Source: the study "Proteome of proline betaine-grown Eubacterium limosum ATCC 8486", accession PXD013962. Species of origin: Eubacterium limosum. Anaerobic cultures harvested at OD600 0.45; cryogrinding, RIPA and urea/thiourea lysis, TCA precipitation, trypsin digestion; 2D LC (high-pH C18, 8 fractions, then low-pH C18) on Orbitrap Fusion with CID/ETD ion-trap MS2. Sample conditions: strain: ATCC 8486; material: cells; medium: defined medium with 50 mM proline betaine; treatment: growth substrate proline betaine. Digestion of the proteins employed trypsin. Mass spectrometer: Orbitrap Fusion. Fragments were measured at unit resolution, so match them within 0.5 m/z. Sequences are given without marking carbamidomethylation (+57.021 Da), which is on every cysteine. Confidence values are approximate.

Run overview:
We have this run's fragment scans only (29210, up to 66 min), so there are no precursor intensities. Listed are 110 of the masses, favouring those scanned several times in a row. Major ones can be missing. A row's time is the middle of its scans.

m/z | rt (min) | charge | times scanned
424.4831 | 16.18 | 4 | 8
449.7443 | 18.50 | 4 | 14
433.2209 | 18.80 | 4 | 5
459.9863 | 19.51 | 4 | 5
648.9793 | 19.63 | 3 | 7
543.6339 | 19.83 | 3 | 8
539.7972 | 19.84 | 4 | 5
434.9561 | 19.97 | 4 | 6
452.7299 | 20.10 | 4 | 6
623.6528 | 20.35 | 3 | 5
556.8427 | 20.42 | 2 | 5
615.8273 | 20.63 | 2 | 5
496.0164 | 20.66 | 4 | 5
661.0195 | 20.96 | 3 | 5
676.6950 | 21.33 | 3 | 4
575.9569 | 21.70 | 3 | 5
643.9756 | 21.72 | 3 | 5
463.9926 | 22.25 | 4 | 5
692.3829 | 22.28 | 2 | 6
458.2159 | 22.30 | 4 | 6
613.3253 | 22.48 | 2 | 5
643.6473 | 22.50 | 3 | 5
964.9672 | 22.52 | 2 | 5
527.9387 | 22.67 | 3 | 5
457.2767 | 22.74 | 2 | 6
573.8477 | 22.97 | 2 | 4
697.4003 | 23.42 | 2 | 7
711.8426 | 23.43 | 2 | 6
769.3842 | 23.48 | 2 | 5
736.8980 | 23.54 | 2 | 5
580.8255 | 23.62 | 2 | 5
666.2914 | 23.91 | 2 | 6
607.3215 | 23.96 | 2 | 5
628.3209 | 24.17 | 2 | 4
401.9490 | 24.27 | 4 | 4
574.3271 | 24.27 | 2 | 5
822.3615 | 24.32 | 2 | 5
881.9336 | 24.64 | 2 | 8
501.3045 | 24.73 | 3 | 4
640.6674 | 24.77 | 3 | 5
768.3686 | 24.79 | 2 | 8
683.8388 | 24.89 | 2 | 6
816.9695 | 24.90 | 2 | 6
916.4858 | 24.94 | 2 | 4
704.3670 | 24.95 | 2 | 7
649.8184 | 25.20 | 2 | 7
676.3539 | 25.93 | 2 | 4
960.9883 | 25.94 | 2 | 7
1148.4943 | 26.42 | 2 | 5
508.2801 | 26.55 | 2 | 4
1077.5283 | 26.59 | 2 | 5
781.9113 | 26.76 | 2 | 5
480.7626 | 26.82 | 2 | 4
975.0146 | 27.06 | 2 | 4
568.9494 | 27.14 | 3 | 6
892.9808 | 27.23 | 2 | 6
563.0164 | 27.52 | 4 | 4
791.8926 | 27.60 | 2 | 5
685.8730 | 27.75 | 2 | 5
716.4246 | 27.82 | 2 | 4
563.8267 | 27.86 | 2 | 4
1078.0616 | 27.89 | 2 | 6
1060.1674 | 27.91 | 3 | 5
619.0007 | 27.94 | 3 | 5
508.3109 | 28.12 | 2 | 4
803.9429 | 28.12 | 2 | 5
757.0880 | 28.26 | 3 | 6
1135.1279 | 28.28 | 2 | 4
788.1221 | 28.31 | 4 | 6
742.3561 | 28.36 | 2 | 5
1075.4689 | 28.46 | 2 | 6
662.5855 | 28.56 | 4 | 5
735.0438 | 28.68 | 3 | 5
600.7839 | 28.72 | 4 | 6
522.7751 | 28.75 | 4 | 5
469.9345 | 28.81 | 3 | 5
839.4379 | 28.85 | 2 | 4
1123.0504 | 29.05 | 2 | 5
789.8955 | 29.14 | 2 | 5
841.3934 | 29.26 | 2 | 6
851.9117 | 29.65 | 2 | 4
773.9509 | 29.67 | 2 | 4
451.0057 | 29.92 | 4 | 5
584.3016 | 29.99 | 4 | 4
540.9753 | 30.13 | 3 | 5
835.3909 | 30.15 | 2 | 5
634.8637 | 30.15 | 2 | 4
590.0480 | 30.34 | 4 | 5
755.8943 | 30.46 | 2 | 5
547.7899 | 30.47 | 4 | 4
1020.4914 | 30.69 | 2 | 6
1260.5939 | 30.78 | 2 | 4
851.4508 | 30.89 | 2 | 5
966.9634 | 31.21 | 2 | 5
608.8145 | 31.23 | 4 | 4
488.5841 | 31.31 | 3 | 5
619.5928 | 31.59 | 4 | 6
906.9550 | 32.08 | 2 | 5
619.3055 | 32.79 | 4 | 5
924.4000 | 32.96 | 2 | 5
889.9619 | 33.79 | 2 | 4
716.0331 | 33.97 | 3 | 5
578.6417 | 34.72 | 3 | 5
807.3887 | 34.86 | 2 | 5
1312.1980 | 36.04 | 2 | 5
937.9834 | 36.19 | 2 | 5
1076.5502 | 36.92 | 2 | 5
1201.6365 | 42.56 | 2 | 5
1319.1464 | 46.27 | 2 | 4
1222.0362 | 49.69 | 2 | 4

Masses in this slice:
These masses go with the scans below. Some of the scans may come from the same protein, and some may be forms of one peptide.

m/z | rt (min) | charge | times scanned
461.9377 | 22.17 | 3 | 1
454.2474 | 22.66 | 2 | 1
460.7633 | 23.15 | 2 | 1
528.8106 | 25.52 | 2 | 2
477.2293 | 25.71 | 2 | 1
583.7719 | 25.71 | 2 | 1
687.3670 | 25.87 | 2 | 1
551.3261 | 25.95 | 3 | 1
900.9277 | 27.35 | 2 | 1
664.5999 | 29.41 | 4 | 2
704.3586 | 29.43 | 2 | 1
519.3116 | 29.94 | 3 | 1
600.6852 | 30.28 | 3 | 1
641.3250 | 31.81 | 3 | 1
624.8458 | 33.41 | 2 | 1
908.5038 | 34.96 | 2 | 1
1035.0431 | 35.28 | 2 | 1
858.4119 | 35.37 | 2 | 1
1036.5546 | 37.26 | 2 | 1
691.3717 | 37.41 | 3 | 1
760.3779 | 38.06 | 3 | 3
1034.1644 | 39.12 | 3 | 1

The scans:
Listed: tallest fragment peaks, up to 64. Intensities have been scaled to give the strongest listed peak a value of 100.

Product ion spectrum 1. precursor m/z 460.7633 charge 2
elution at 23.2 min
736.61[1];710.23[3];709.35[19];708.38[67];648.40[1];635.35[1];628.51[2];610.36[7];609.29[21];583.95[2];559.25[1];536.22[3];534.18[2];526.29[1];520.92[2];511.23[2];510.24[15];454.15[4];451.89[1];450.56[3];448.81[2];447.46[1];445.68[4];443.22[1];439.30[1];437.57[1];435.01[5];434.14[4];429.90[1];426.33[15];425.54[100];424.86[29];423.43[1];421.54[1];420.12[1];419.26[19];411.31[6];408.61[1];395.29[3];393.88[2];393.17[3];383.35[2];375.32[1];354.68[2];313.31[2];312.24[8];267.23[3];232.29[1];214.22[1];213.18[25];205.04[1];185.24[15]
Shortlist:
1) IVVVDYGR 99%
Protein: ABC transporter ATP-binding protein (B2M23_08755, A0AAC9QU35)
Annotation: 395.29: y3+ | 510.24: y4+ | 609.29: y5+ | 708.38: y6+ | 354.68: y6++ | 213.18: b2+ | 312.24: b3+ | 411.31: b4+ | 185.24: a2+ | 511.23: y4+ 13C | 610.36: y5+ 13C | 709.35: y6+ 13C

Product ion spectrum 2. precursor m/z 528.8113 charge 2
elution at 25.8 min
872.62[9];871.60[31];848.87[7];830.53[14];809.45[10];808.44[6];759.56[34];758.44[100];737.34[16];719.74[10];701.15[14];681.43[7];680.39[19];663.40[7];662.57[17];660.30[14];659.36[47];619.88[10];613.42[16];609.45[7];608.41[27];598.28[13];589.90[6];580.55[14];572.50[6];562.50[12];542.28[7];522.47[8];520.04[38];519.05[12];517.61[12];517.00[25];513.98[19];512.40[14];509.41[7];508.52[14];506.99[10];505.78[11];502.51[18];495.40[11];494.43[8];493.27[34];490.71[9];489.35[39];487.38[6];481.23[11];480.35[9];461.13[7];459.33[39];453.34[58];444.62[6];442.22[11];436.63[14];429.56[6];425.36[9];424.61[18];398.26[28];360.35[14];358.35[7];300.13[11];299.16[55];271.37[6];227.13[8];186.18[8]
Shortlist:
1) NAIVSIVNAR 99%
Protein: DNA polymerase III subunit alpha (B2M23_14060, A0AAC9QVN2)
Annotation: 360.35: y3+ | 459.33: y4+ | 572.50: y5+ | 659.36: y6+ | 758.44: y7+ | 871.60: y8+ | 186.18: b2+ | 299.16: b3+ | 398.26: b4+ | 598.28: b6+ | 442.22: y4-NH3+ | 680.39: b7-NH3+ | 520.04: parent-H2O++ | 660.30: y6+ 13C | 681.43: b7-NH3+ 13C | 759.56: y7+ 13C | 872.62: y8+ 13C

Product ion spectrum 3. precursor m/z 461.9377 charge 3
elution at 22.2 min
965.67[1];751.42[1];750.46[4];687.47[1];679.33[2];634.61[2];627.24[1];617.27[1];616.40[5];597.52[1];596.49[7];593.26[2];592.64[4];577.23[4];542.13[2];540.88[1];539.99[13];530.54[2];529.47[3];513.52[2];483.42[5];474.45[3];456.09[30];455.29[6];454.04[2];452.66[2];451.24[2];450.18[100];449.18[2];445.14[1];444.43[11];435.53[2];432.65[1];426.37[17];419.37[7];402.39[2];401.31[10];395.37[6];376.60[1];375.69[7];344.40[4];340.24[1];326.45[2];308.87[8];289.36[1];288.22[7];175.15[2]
Shortlist:
1) EATGKPIASQLIR 99%
Protein: 4Fe-4S ferredoxin (B2M23_08230, A0AAC9QTU3)
Annotation: 175.15: y1+ | 288.22: y2+ | 401.31: y3+ | 529.47: y4+ | 616.40: y5+ | 308.87: y5++ | 687.47: y6+ | 344.40: y6++ | 592.64: y11++ | 750.46: b8-H2O+ | 375.69: b8-H2O++ | 483.42: b10-H2O++ | 539.99: b11-H2O++ | 596.49: b12-H2O++ | 456.09: parent-H2O+++ | 402.39: y3+ 13C | 617.27: y5+ 13C

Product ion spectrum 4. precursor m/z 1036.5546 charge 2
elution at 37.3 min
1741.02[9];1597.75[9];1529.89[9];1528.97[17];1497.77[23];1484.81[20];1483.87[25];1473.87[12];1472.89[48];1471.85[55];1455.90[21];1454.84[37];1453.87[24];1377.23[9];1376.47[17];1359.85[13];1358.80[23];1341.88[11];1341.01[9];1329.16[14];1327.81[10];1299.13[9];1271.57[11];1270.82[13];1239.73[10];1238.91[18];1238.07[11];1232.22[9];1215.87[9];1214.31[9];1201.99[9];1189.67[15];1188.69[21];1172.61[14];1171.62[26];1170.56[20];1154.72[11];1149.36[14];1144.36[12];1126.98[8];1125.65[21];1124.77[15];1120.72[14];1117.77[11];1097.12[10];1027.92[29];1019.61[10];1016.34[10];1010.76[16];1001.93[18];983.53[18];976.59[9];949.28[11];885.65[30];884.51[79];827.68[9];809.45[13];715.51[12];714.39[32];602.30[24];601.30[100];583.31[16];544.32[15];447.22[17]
Shortlist:
1) FNLTLGSNELVGLIGPN[Deamidated]GAGK 85%
Protein: ABC transporter ATP-binding protein (B2M23_08755, A0AAC9QU35)
Annotation: 447.22: y5+ | 544.32: y6+ | 601.30: y7+ | 714.39: y8+ | 884.51: y10+ | 983.53: y11+ | 1483.87: y16+ | 976.59: b9+ | 1188.69: b11+ | 1358.80: b13+ | 1471.85: b14+ | 1528.97: b15+ | 1741.02: b17+ | 583.31: y7-H2O+ | 809.45: y9-H2O+ | 1170.56: b11-H2O+ | 1171.62: b11-NH3+ | 1453.87: b14-H2O+ | 1454.84: b14-NH3+ | 602.30: y7+ 13C | 715.51: y8+ 13C | 885.65: y10+ 13C | 1172.61: b11-NH3+ 13C | 1189.67: b11+ 13C | 1359.85: b13+ 13C | 1455.90: b14-NH3+ 13C | 1472.89: b14+ 13C | 1484.81: y16+ 13C | 1529.89: b15+ 13C

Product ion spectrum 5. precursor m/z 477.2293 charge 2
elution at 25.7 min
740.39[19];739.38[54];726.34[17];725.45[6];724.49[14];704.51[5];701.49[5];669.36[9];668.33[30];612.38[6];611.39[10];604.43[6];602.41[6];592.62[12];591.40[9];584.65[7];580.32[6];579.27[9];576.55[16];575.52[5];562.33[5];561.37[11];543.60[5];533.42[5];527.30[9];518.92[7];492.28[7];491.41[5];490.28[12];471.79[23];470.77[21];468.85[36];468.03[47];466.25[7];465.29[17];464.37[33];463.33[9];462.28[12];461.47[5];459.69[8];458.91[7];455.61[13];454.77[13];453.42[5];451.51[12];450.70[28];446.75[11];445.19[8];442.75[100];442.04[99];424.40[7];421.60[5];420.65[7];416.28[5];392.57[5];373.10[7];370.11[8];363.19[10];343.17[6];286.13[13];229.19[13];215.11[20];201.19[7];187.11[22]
Shortlist:
1) DVAGFTMGR 99%
Protein: DNA polymerase III subunit alpha (B2M23_14060, A0AAC9QVN2)
Annotation: 363.19: y3+ | 464.37: y4+ | 611.39: y5+ | 668.33: y6+ | 739.38: y7+ | 215.11: b2+ | 286.13: b3+ | 343.17: b4+ | 490.28: b5+ | 591.40: b6+ | 187.11: a2+ | 462.28: a5+ | 468.03: parent-H2O++ | 491.41: b5+ 13C | 669.36: y6+ 13C | 740.39: y7+ 13C

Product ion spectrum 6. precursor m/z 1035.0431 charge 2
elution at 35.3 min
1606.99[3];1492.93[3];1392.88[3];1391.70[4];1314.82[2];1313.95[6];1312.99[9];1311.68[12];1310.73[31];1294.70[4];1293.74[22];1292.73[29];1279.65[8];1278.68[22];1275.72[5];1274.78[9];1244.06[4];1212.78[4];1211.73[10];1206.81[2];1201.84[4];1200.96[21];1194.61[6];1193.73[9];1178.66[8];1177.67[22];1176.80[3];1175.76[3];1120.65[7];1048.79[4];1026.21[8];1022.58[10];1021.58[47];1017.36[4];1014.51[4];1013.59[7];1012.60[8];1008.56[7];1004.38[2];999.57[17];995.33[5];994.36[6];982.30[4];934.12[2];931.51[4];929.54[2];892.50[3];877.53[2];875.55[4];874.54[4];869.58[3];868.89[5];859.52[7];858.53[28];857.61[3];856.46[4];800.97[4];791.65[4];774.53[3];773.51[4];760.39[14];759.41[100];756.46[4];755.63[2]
Shortlist:
1) TTIFNTLTGVYVPTEGDIK 99%
Protein: ABC transporter ATP-binding protein (B2M23_08755, A0AAC9QU35)
Annotation: 759.41: y7+ | 858.53: y8+ | 1021.58: y9+ | 1120.65: y10+ | 1177.67: y11+ | 1278.68: y12+ | 1391.70: y13+ | 1492.93: y14+ | 1606.99: y15+ | 877.53: y16++ | 934.12: y17++ | 892.50: b8+ | 1211.73: b11+ | 1310.73: b12+ | 773.51: b7-H2O+ | 874.54: b8-H2O+ | 931.51: b9-H2O+ | 1193.73: b11-H2O+ | 1292.73: b12-H2O+ | 1026.21: parent-H2O++ | 760.39: y7+ 13C | 859.52: y8+ 13C | 1022.58: y9+ 13C | 1178.66: y11+ 13C | 1212.78: b11+ 13C | 1279.65: y12+ 13C | 1311.68: b12+ 13C | 1392.88: y13+ 13C

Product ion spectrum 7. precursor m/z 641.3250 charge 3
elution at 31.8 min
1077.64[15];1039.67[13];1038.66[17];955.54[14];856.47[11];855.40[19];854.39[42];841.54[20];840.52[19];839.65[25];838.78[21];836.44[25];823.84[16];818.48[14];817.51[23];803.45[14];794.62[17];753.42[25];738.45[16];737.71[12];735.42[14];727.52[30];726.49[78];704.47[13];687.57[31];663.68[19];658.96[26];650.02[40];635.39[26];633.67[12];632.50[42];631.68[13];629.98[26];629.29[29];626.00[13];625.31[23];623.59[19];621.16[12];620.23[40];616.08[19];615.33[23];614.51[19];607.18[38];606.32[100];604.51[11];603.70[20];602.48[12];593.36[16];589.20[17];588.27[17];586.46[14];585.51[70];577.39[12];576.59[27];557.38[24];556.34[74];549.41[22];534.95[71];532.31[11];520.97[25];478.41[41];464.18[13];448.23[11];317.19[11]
Shortlist:
1) YGADHVAQIITFGTMAAR 99%
Protein: DNA polymerase III subunit alpha (B2M23_14060, A0AAC9QVN2)
Annotation: 317.19: y3+ | 448.23: y4+ | 549.41: y5+ | 606.32: y6+ | 753.42: y7+ | 854.39: y8+ | 955.54: b9+ | 478.41: b9++ | 534.95: b10++ | 585.51: b11++ | 658.96: b12++ | 687.57: b13++ | 803.45: b15++ | 588.27: y6-H2O+ | 735.42: y7-H2O+ | 836.44: y8-H2O+ | 625.31: b6-H2O+ | 650.02: b12-H2O++ | 635.39: parent-H2O+++ | 607.18: y6+ 13C | 855.40: y8+ 13C

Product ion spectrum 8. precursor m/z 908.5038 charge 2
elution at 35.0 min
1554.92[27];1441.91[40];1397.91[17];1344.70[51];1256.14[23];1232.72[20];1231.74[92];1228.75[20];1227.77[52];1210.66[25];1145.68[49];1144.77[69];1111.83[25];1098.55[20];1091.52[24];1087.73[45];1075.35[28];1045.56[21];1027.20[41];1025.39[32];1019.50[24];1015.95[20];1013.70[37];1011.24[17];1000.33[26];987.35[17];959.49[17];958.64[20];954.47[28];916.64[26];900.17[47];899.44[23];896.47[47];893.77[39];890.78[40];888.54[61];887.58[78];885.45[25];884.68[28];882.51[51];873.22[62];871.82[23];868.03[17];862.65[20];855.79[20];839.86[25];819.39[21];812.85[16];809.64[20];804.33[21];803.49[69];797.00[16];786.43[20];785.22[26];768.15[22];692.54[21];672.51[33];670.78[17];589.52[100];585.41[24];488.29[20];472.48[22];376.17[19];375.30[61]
Shortlist:
1) VVCLLSGGNIDVTILSR 99%
Protein: threonine ammonia-lyase (ilvA, A0AAC9W655)
Annotation: 375.30: y3+ | 488.29: y4+ | 589.52: y5+ | 803.49: y7+ | 916.64: y8+ | 1087.73: y10+ | 1144.77: y11+ | 1231.74: y12+ | 1344.70: y13+ | 809.64: y15++ | 472.48: b4+ | 585.41: b5+ | 672.51: b6+ | 1013.70: b10+ | 1227.77: b12+ | 1441.91: b14+ | 1554.92: b15+ | 882.51: b9-H2O+ | 1210.66: b12-NH3+ | 376.17: y3+ 13C | 804.33: y7+ 13C | 1145.68: y11+ 13C | 1228.75: b12+ 13C | 1232.72: y12+ 13C

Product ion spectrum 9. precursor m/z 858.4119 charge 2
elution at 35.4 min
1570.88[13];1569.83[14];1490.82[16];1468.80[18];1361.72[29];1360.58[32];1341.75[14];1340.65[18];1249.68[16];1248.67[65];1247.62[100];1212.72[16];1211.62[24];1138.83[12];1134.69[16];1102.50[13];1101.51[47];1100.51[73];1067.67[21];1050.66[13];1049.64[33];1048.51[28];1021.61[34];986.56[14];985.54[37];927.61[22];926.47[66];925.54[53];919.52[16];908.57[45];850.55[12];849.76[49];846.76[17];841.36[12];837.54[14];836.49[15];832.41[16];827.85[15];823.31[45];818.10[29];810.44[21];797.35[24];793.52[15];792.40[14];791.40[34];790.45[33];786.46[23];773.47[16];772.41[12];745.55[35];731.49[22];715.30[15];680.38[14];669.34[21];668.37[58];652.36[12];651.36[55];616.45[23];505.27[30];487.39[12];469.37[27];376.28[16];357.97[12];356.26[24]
Shortlist:
1) LLEIFDMGEYEQTK 99%
Protein: ABC transporter ATP-binding protein (B2M23_08755, A0AAC9QU35)
Annotation: 376.28: y3+ | 505.27: y4+ | 668.37: y5+ | 797.35: y6+ | 985.54: y8+ | 1100.51: y9+ | 1247.62: y10+ | 1360.58: y11+ | 745.55: y12++ | 356.26: b3+ | 469.37: b4+ | 616.45: b5+ | 731.49: b6+ | 919.52: b8+ | 1048.51: b9+ | 1211.62: b10+ | 1340.65: b11+ | 1468.80: b12+ | 1569.83: b13+ | 651.36: y5-NH3+ | 849.76: parent-H2O++ | 652.36: y5-NH3+ 13C | 669.34: y5+ 13C | 986.56: y8+ 13C | 1101.51: y9+ 13C | 1212.72: b10+ 13C | 1248.67: y10+ 13C | 1341.75: b11+ 13C | 1361.72: y11+ 13C | 1570.88: b13+ 13C

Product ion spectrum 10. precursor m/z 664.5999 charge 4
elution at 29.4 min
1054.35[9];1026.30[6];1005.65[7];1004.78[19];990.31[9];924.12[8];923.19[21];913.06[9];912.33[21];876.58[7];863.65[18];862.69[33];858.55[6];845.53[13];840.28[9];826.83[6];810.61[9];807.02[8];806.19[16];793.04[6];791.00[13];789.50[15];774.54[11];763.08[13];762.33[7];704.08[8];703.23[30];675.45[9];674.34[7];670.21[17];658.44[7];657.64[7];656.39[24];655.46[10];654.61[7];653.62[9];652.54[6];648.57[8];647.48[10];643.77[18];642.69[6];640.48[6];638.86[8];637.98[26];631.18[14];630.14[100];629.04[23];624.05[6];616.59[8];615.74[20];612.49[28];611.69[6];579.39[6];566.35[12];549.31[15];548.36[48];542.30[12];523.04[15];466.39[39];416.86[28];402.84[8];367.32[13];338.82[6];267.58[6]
Shortlist:
1) HASTHAAGVVISDKPLMEYVPLYR at M+1 99%
Protein: DNA polymerase III subunit alpha (B2M23_14060, A0AAC9QVN2)
Annotation: 548.36: y4+ | 647.48: y5+ | 810.61: y6+ | 762.33: y12++ | 806.19: y13++ | 862.69: y14++ | 912.33: y15++ | 990.31: y17++ | 267.58: b5++ | 338.82: b7++ | 367.32: b8++ | 416.86: b9++ | 466.39: b10++ | 566.35: b12++ | 624.05: b13++ | 793.04: b16++ | 858.55: b17++ | 923.19: b18++ | 1004.78: b19++ | 670.21: b19+++ | 1054.35: b20++ | 703.23: b20+++ | 549.31: y4+ 13C

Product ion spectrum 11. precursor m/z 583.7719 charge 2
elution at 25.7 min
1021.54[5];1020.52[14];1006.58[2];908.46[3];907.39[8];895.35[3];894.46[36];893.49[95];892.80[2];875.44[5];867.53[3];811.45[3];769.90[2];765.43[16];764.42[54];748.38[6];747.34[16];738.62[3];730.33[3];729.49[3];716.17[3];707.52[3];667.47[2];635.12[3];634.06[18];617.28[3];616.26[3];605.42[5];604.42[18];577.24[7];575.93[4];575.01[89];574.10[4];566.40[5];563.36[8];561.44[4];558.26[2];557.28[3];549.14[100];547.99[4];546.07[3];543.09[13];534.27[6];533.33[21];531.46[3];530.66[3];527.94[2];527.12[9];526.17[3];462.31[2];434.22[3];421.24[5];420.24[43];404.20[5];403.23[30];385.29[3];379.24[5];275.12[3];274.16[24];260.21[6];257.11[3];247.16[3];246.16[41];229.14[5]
Shortlist:
1) CLECALCIK 99%
Protein: 4Fe-4S ferredoxin (B2M23_08230, A0AAC9QTU3)
Annotation: 260.21: y2+ | 420.24: y3+ | 533.33: y4+ | 604.42: y5+ | 764.42: y6+ | 893.49: y7+ | 1006.58: y8+ | 274.16: b2+ | 403.23: b3+ | 563.36: b4+ | 747.34: b6+ | 907.39: b7+ | 1020.52: b8+ | 875.44: y7-H2O+ | 385.29: b3-H2O+ | 616.26: b5-H2O+ | 246.16: a2+ | 575.01: parent-H2O++ | 404.20: b3+ 13C | 421.24: y3+ 13C | 534.27: y4+ 13C | 605.42: y5+ 13C | 748.38: b6+ 13C | 765.43: y6+ 13C | 894.46: y7+ 13C | 908.46: b7+ 13C | 1021.54: b8+ 13C

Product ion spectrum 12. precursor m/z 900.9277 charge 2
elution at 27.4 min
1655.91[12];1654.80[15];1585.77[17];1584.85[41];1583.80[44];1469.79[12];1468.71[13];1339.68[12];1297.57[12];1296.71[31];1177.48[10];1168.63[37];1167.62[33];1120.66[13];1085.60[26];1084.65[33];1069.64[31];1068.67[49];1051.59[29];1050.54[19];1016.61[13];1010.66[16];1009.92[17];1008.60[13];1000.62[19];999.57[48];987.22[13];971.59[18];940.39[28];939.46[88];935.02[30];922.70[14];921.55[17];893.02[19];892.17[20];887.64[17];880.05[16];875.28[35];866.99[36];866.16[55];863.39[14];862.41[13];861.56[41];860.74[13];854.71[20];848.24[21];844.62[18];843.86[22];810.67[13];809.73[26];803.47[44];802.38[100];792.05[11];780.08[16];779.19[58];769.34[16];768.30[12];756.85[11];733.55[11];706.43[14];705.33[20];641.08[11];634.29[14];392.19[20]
Shortlist:
1) MIFLEVEHPNEEDAK 99%
Protein: N-acetyltransferase (B2M23_18050, A0AAC9W4M4)
Annotation: 705.33: y6+ | 802.38: y7+ | 939.46: y8+ | 1068.67: y9+ | 1167.62: y10+ | 1296.71: y11+ | 779.19: y13++ | 392.19: b3+ | 634.29: b5+ | 733.55: b6+ | 999.57: b8+ | 1339.68: b11+ | 1468.71: b12+ | 1583.80: b13+ | 1654.80: b14+ | 1050.54: y9-H2O+ | 971.59: a8+ | 892.17: parent-H2O++ | 803.47: y7+ 13C | 940.39: y8+ 13C | 1000.62: b8+ 13C | 1069.64: y9+ 13C | 1297.57: y11+ 13C | 1469.79: b12+ 13C | 1584.85: b13+ 13C | 1655.91: b14+ 13C

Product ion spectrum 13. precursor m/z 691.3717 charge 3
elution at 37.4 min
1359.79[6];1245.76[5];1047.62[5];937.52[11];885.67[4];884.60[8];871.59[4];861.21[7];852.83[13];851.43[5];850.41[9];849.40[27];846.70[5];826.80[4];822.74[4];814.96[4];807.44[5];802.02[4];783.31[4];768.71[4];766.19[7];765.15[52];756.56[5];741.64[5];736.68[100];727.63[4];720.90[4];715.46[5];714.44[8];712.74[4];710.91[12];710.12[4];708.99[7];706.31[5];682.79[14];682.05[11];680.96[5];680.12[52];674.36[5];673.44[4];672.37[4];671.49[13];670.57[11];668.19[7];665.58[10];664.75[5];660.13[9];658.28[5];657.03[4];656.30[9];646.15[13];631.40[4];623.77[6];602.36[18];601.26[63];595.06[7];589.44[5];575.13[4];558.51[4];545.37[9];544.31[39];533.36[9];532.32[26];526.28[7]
The same neutral mass as scan 4, at another charge and at about the same time. Shared peaks include scan 4's y6+, y7+, y8+ and y10+.
Shortlist:
1) FNLTLGSNELVGLIGPN[Deamidated]GAGK 55%
Protein: ABC transporter ATP-binding protein (B2M23_08755, A0AAC9QU35), if the peptide is right
Annotation: 544.31: y6+ | 601.26: y7+ | 714.44: y8+ | 884.60: y10+ | 670.57: y14++ | 849.40: y18++ | 589.44: b5+ | 646.15: b6+ | 1245.76: b12+ | 680.12: b13++ | 736.68: b14++ | 765.15: b15++ | 526.28: y6-H2O+ | 602.36: y7+ 13C | 885.67: y10+ 13C

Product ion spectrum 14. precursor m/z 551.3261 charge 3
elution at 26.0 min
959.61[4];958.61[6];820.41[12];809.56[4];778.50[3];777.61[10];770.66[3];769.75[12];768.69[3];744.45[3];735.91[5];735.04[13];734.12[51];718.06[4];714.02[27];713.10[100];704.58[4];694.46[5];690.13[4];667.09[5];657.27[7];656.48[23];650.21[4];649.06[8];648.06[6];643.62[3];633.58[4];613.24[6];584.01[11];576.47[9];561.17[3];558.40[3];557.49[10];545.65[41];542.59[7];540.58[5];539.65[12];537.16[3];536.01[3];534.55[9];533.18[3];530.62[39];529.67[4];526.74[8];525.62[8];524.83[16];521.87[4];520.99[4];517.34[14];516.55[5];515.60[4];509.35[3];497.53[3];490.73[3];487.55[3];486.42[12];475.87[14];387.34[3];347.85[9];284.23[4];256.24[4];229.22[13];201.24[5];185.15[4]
Shortlist:
1) YRPLLTVDHAVIVR 99%
Protein: DNA polymerase III subunit alpha (B2M23_14060, A0AAC9QVN2)
Annotation: 387.34: y3+ | 486.42: y4+ | 557.49: y5+ | 694.46: y6+ | 347.85: y6++ | 809.56: y7+ | 667.09: y12++ | 530.62: b4+ | 643.62: b5+ | 744.45: b6+ | 958.61: b8+ | 584.01: b10++ | 633.58: b11++ | 690.13: b12++ | 256.24: y2-H2O+ | 545.65: parent-H2O+++ | 487.55: y4+ 13C | 558.40: y5+ 13C | 959.61: b8+ 13C

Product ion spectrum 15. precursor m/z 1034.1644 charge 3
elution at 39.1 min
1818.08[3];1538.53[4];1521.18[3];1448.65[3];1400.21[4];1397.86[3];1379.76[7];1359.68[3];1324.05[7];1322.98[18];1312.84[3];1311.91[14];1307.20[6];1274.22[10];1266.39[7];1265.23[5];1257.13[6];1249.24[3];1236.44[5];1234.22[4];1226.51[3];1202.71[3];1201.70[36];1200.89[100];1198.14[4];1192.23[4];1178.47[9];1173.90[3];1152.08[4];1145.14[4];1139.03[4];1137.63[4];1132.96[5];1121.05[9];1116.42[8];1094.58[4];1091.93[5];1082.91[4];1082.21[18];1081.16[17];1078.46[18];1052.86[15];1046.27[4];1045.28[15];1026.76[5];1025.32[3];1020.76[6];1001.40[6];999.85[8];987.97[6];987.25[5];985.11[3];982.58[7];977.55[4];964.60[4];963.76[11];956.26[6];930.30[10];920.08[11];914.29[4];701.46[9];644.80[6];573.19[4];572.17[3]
Shortlist:
1) VLMLDEPAAGMNPNETEELMETIHFIR 90%
Protein: ABC transporter ATP-binding protein (B2M23_08755, A0AAC9QU35)
Annotation: 644.80: y10++ | 930.30: y15++ | 987.25: y16++ | 1052.86: y17++ | 1081.16: y18++ | 1152.08: y20++ | 1200.89: y21++ | 1322.98: y23++ | 920.08: y24+++ | 963.76: y25+++ | 701.46: b6+

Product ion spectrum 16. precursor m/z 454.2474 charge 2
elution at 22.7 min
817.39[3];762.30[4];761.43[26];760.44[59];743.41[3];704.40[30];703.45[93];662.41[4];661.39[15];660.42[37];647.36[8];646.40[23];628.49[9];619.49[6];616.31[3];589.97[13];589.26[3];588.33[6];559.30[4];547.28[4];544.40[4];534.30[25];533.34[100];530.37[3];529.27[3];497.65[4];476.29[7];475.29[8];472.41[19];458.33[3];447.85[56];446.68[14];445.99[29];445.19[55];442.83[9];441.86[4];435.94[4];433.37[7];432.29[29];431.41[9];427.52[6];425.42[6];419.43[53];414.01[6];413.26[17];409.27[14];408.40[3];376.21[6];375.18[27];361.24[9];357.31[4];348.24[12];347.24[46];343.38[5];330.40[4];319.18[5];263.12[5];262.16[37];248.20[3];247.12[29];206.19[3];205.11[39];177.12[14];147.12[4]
Shortlist:
1) FGGLTAVDK 99%
Protein: ABC transporter ATP-binding protein (B2M23_08755, A0AAC9QU35)
Annotation: 147.12: y1+ | 361.24: y3+ | 432.29: y4+ | 533.34: y5+ | 703.45: y7+ | 760.44: y8+ | 205.11: b2+ | 375.18: b4+ | 476.29: b5+ | 547.28: b6+ | 761.43: b8+ | 357.31: b4-H2O+ | 458.33: b5-H2O+ | 529.27: b6-H2O+ | 177.12: a2+ | 262.16: y2+ or b3+ | 628.49: y6-H2O+ or b7-H2O+ | 646.40: y6+ or b7+ | 445.19: parent-H2O++ | 376.21: b4+ 13C | 433.37: y4+ 13C | 534.30: y5+ 13C | 704.40: y7+ 13C | 762.30: b8+ 13C

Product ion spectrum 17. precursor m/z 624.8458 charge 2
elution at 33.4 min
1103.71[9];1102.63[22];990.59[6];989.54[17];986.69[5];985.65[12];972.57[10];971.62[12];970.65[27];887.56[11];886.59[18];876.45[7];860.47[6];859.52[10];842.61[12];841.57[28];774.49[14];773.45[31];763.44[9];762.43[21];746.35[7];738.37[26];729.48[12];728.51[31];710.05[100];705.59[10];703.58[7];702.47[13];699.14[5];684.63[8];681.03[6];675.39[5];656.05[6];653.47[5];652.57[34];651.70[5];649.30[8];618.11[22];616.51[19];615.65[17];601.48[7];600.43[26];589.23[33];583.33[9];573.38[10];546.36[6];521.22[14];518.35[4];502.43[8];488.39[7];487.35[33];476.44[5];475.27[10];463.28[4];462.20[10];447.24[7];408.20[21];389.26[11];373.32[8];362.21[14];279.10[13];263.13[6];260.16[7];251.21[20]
Shortlist:
1) DYELQLNILK 99%
Protein: 4Fe-4S ferredoxin (B2M23_08230, A0AAC9QTU3)
Annotation: 260.16: y2+ | 373.32: y3+ | 487.35: y4+ | 600.43: y5+ | 728.51: y6+ | 841.57: y7+ | 970.65: y8+ | 279.10: b2+ | 408.20: b3+ | 521.22: b4+ | 649.30: b5+ | 762.43: b6+ | 876.45: b7+ | 989.54: b8+ | 1102.63: b9+ | 251.21: a2+ | 488.39: y4+ 13C | 601.48: y5+ 13C | 729.48: y6+ 13C | 763.44: b6+ 13C | 842.61: y7+ 13C | 971.62: y8+ 13C | 990.59: b8+ 13C | 1103.71: b9+ 13C

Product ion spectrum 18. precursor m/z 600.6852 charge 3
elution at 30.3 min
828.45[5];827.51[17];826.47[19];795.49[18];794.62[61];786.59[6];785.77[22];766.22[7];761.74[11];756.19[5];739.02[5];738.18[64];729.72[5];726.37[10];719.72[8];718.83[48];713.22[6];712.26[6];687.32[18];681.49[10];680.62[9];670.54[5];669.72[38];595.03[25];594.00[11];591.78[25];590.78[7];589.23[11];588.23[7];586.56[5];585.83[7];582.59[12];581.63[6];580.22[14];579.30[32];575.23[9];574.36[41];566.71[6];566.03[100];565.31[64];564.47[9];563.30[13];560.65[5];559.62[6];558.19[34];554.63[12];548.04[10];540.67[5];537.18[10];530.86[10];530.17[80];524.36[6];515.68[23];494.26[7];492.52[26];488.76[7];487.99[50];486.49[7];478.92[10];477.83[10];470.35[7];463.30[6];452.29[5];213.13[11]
Shortlist:
1) LVIHFTDFTQKPLLK 99%
Protein: DNA polymerase III subunit alpha (B2M23_14060, A0AAC9QVN2)
Annotation: 470.35: y4+ | 726.37: y6+ | 487.99: y8++ | 669.72: y11++ | 738.18: y12++ | 492.52: y12+++ | 794.62: y13++ | 530.17: y13+++ | 563.30: y14+++ | 213.13: b2+ | 463.30: b4+ | 826.47: b7+ | 452.29: y4-H2O+

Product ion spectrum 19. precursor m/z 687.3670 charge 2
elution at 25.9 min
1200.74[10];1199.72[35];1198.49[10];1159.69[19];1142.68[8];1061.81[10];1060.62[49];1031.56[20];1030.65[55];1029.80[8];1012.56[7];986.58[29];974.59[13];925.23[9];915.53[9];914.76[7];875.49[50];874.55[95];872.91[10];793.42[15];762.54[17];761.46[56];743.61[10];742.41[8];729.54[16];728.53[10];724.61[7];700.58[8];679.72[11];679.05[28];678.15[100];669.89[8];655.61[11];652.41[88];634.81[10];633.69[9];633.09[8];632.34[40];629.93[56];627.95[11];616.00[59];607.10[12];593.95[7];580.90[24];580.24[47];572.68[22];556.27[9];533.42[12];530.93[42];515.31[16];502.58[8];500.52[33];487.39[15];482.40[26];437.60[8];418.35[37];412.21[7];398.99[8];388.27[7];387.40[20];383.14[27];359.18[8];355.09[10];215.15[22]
Shortlist:
1) DVVSVIEVDKDR 99%
Protein: 4Fe-4S ferredoxin (B2M23_08230, A0AAC9QTU3)
Annotation: 418.35: y3+ | 533.42: y4+ | 632.34: y5+ | 761.46: y6+ | 874.55: y7+ | 487.39: y8++ | 1060.62: y9+ | 530.93: y9++ | 1159.69: y10+ | 580.24: y10++ | 629.93: y11++ | 215.15: b2+ | 500.52: b5+ | 742.41: b7+ | 1199.72: b11+ | 515.31: y4-H2O+ | 1142.68: y10-NH3+ | 482.40: b5-H2O+ | 724.61: b7-H2O+ | 678.15: parent-H2O++ | 762.54: y6+ 13C | 875.49: y7+ 13C | 1061.81: y9+ 13C | 1200.74: b11+ 13C

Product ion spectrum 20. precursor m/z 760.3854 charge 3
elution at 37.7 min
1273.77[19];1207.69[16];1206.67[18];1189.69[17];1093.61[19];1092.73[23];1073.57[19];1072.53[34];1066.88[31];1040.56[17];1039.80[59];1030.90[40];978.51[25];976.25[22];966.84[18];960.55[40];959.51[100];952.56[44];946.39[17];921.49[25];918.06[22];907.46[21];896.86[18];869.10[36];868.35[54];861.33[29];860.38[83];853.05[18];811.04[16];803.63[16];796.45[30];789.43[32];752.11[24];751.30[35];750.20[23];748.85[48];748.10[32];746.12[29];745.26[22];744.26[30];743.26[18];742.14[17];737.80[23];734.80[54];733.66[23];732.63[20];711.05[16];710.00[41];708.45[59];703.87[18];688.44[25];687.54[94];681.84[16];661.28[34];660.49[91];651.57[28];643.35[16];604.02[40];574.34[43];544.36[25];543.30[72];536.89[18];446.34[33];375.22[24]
Shortlist: unknown

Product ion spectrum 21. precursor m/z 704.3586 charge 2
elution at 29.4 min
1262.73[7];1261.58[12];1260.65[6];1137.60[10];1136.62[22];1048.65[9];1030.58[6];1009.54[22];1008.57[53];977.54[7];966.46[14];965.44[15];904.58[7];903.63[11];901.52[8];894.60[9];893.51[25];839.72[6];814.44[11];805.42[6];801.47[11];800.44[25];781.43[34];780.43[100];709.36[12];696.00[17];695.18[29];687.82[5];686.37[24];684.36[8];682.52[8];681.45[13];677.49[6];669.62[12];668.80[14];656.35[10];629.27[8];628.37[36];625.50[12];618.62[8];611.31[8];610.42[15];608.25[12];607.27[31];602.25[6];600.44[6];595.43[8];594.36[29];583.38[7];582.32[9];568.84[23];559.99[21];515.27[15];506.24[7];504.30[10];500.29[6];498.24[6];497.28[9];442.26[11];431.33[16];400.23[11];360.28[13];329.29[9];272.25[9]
Shortlist:
1) TGIQDIADYANVK 99%
Protein: TetR family transcriptional regulator (B2M23_12545, A0AAC9W346)
Annotation: 360.28: y3+ | 431.33: y4+ | 594.36: y5+ | 709.36: y6+ | 780.43: y7+ | 893.51: y8+ | 1008.57: y9+ | 1136.62: y10+ | 568.84: y10++ | 625.50: y11++ | 272.25: b3+ | 400.23: b4+ | 515.27: b5+ | 628.37: b6+ | 814.44: b8+ | 977.54: b9+ | 1048.65: b10+ | 1261.58: b12+ | 559.99: y10-H2O++ | 497.28: b5-H2O+ | 610.42: b6-H2O+ | 681.45: b7-H2O+ | 1030.58: b10-H2O+ | 600.44: a6+ | 595.43: y5+ 13C | 629.27: b6+ 13C | 781.43: y7+ 13C | 894.60: y8+ 13C | 1009.54: y9+ 13C | 1137.60: y10+ 13C | 1262.73: b12+ 13C

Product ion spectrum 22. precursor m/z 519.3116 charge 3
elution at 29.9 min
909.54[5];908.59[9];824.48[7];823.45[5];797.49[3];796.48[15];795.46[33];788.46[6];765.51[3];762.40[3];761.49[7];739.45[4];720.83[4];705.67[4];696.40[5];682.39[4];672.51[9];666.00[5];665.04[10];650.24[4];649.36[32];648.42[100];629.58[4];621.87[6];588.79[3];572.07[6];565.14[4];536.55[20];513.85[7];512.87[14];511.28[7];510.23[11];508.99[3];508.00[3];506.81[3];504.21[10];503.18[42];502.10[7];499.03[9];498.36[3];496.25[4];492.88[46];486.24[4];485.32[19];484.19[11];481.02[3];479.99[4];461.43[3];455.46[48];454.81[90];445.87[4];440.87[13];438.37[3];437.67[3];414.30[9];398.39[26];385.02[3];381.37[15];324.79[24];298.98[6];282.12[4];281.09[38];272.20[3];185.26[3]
Shortlist:
1) VIRPTDLIYAPGIK 99%
Protein: threonine ammonia-lyase (ilvA, A0AAC9W655)
Annotation: 414.30: y4+ | 485.32: y5+ | 648.42: y6+ | 324.79: y6++ | 761.49: y7+ | 381.37: y7++ | 672.51: y12++ | 682.39: b6+ | 795.46: b7+ | 398.39: b7++ | 908.59: b8+ | 454.81: b8++ | 536.55: b9++ | 486.24: y5+ 13C | 649.36: y6+ 13C | 762.40: y7+ 13C | 796.48: b7+ 13C | 909.54: b8+ 13C

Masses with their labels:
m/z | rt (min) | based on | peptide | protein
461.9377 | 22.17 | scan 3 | EATGKPIASQLIR | 4Fe-4S ferredoxin (A0AAC9QTU3)
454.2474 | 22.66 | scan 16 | FGGLTAVDK | ABC transporter ATP-binding protein (A0AAC9QU35)
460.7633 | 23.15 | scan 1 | IVVVDYGR | ABC transporter ATP-binding protein (A0AAC9QU35)
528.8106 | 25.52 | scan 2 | NAIVSIVNAR | DNA polymerase III subunit alpha (A0AAC9QVN2)
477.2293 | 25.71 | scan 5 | DVAGFTMGR | DNA polymerase III subunit alpha (A0AAC9QVN2)
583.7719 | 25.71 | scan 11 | CLECALCIK | 4Fe-4S ferredoxin (A0AAC9QTU3)
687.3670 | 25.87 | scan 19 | DVVSVIEVDKDR | 4Fe-4S ferredoxin (A0AAC9QTU3)
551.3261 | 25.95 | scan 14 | YRPLLTVDHAVIVR | DNA polymerase III subunit alpha (A0AAC9QVN2)
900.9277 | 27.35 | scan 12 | MIFLEVEHPNEEDAK | N-acetyltransferase (A0AAC9W4M4)
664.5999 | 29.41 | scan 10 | HASTHAAGVVISDKPLMEYVPLYR at M+1 | DNA polymerase III subunit alpha (A0AAC9QVN2)
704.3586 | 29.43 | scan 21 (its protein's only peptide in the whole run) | TGIQDIADYANVK | TetR family transcriptional regulator (A0AAC9W346) (rests on one peptide)
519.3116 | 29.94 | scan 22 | VIRPTDLIYAPGIK | ilvA
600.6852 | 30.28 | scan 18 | LVIHFTDFTQKPLLK | DNA polymerase III subunit alpha (A0AAC9QVN2)
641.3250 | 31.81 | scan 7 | YGADHVAQIITFGTMAAR | DNA polymerase III subunit alpha (A0AAC9QVN2)
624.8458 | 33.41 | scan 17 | DYELQLNILK | 4Fe-4S ferredoxin (A0AAC9QTU3)
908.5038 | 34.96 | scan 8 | VVCLLSGGNIDVTILSR | ilvA
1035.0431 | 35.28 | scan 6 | TTIFNTLTGVYVPTEGDIK | ABC transporter ATP-binding protein (A0AAC9QU35)
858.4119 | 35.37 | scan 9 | LLEIFDMGEYEQTK | ABC transporter ATP-binding protein (A0AAC9QU35)
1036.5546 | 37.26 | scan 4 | FNLTLGSNELVGLIGPN[Deamidated]GAGK | ABC transporter ATP-binding protein (A0AAC9QU35)
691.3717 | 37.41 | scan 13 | FNLTLGSNELVGLIGPN[Deamidated]GAGK (uncertain) | ABC transporter ATP-binding protein (A0AAC9QU35), if the peptide is right
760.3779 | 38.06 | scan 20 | not assigned | -
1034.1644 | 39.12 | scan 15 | VLMLDEPAAGMNPNETEELMETIHFIR | ABC transporter ATP-binding protein (A0AAC9QU35)

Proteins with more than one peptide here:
- Scans 1, 4, 6, 9, 15 and 16: 6 peptides of ABC transporter ATP-binding protein (B2M23_08755, A0AAC9QU35). These scans cover residues 13-61, 135-148, 172-198 and 222-229 of its 252 residues. Scan 13 may belong here too.
- Scans 2, 5, 7, 10, 14 and 18: 6 peptides of DNA polymerase III subunit alpha (B2M23_14060, A0AAC9QVN2). These scans cover residues 420-437, 507-530, 683-691, 842-851, 1042-1055 and 1101-1115 of its 1172 residues.
- Scans 3, 11, 17 and 19: 4 peptides of 4Fe-4S ferredoxin (B2M23_08230, A0AAC9QTU3). These scans cover residues 12-34, 72-83 and 114-122 of its 133 residues.
- Scans 8 and 22: 2 peptides of threonine ammonia-lyase (ilvA, A0AAC9W655). These scans cover residues 17-30 and 295-311 of its 401 residues.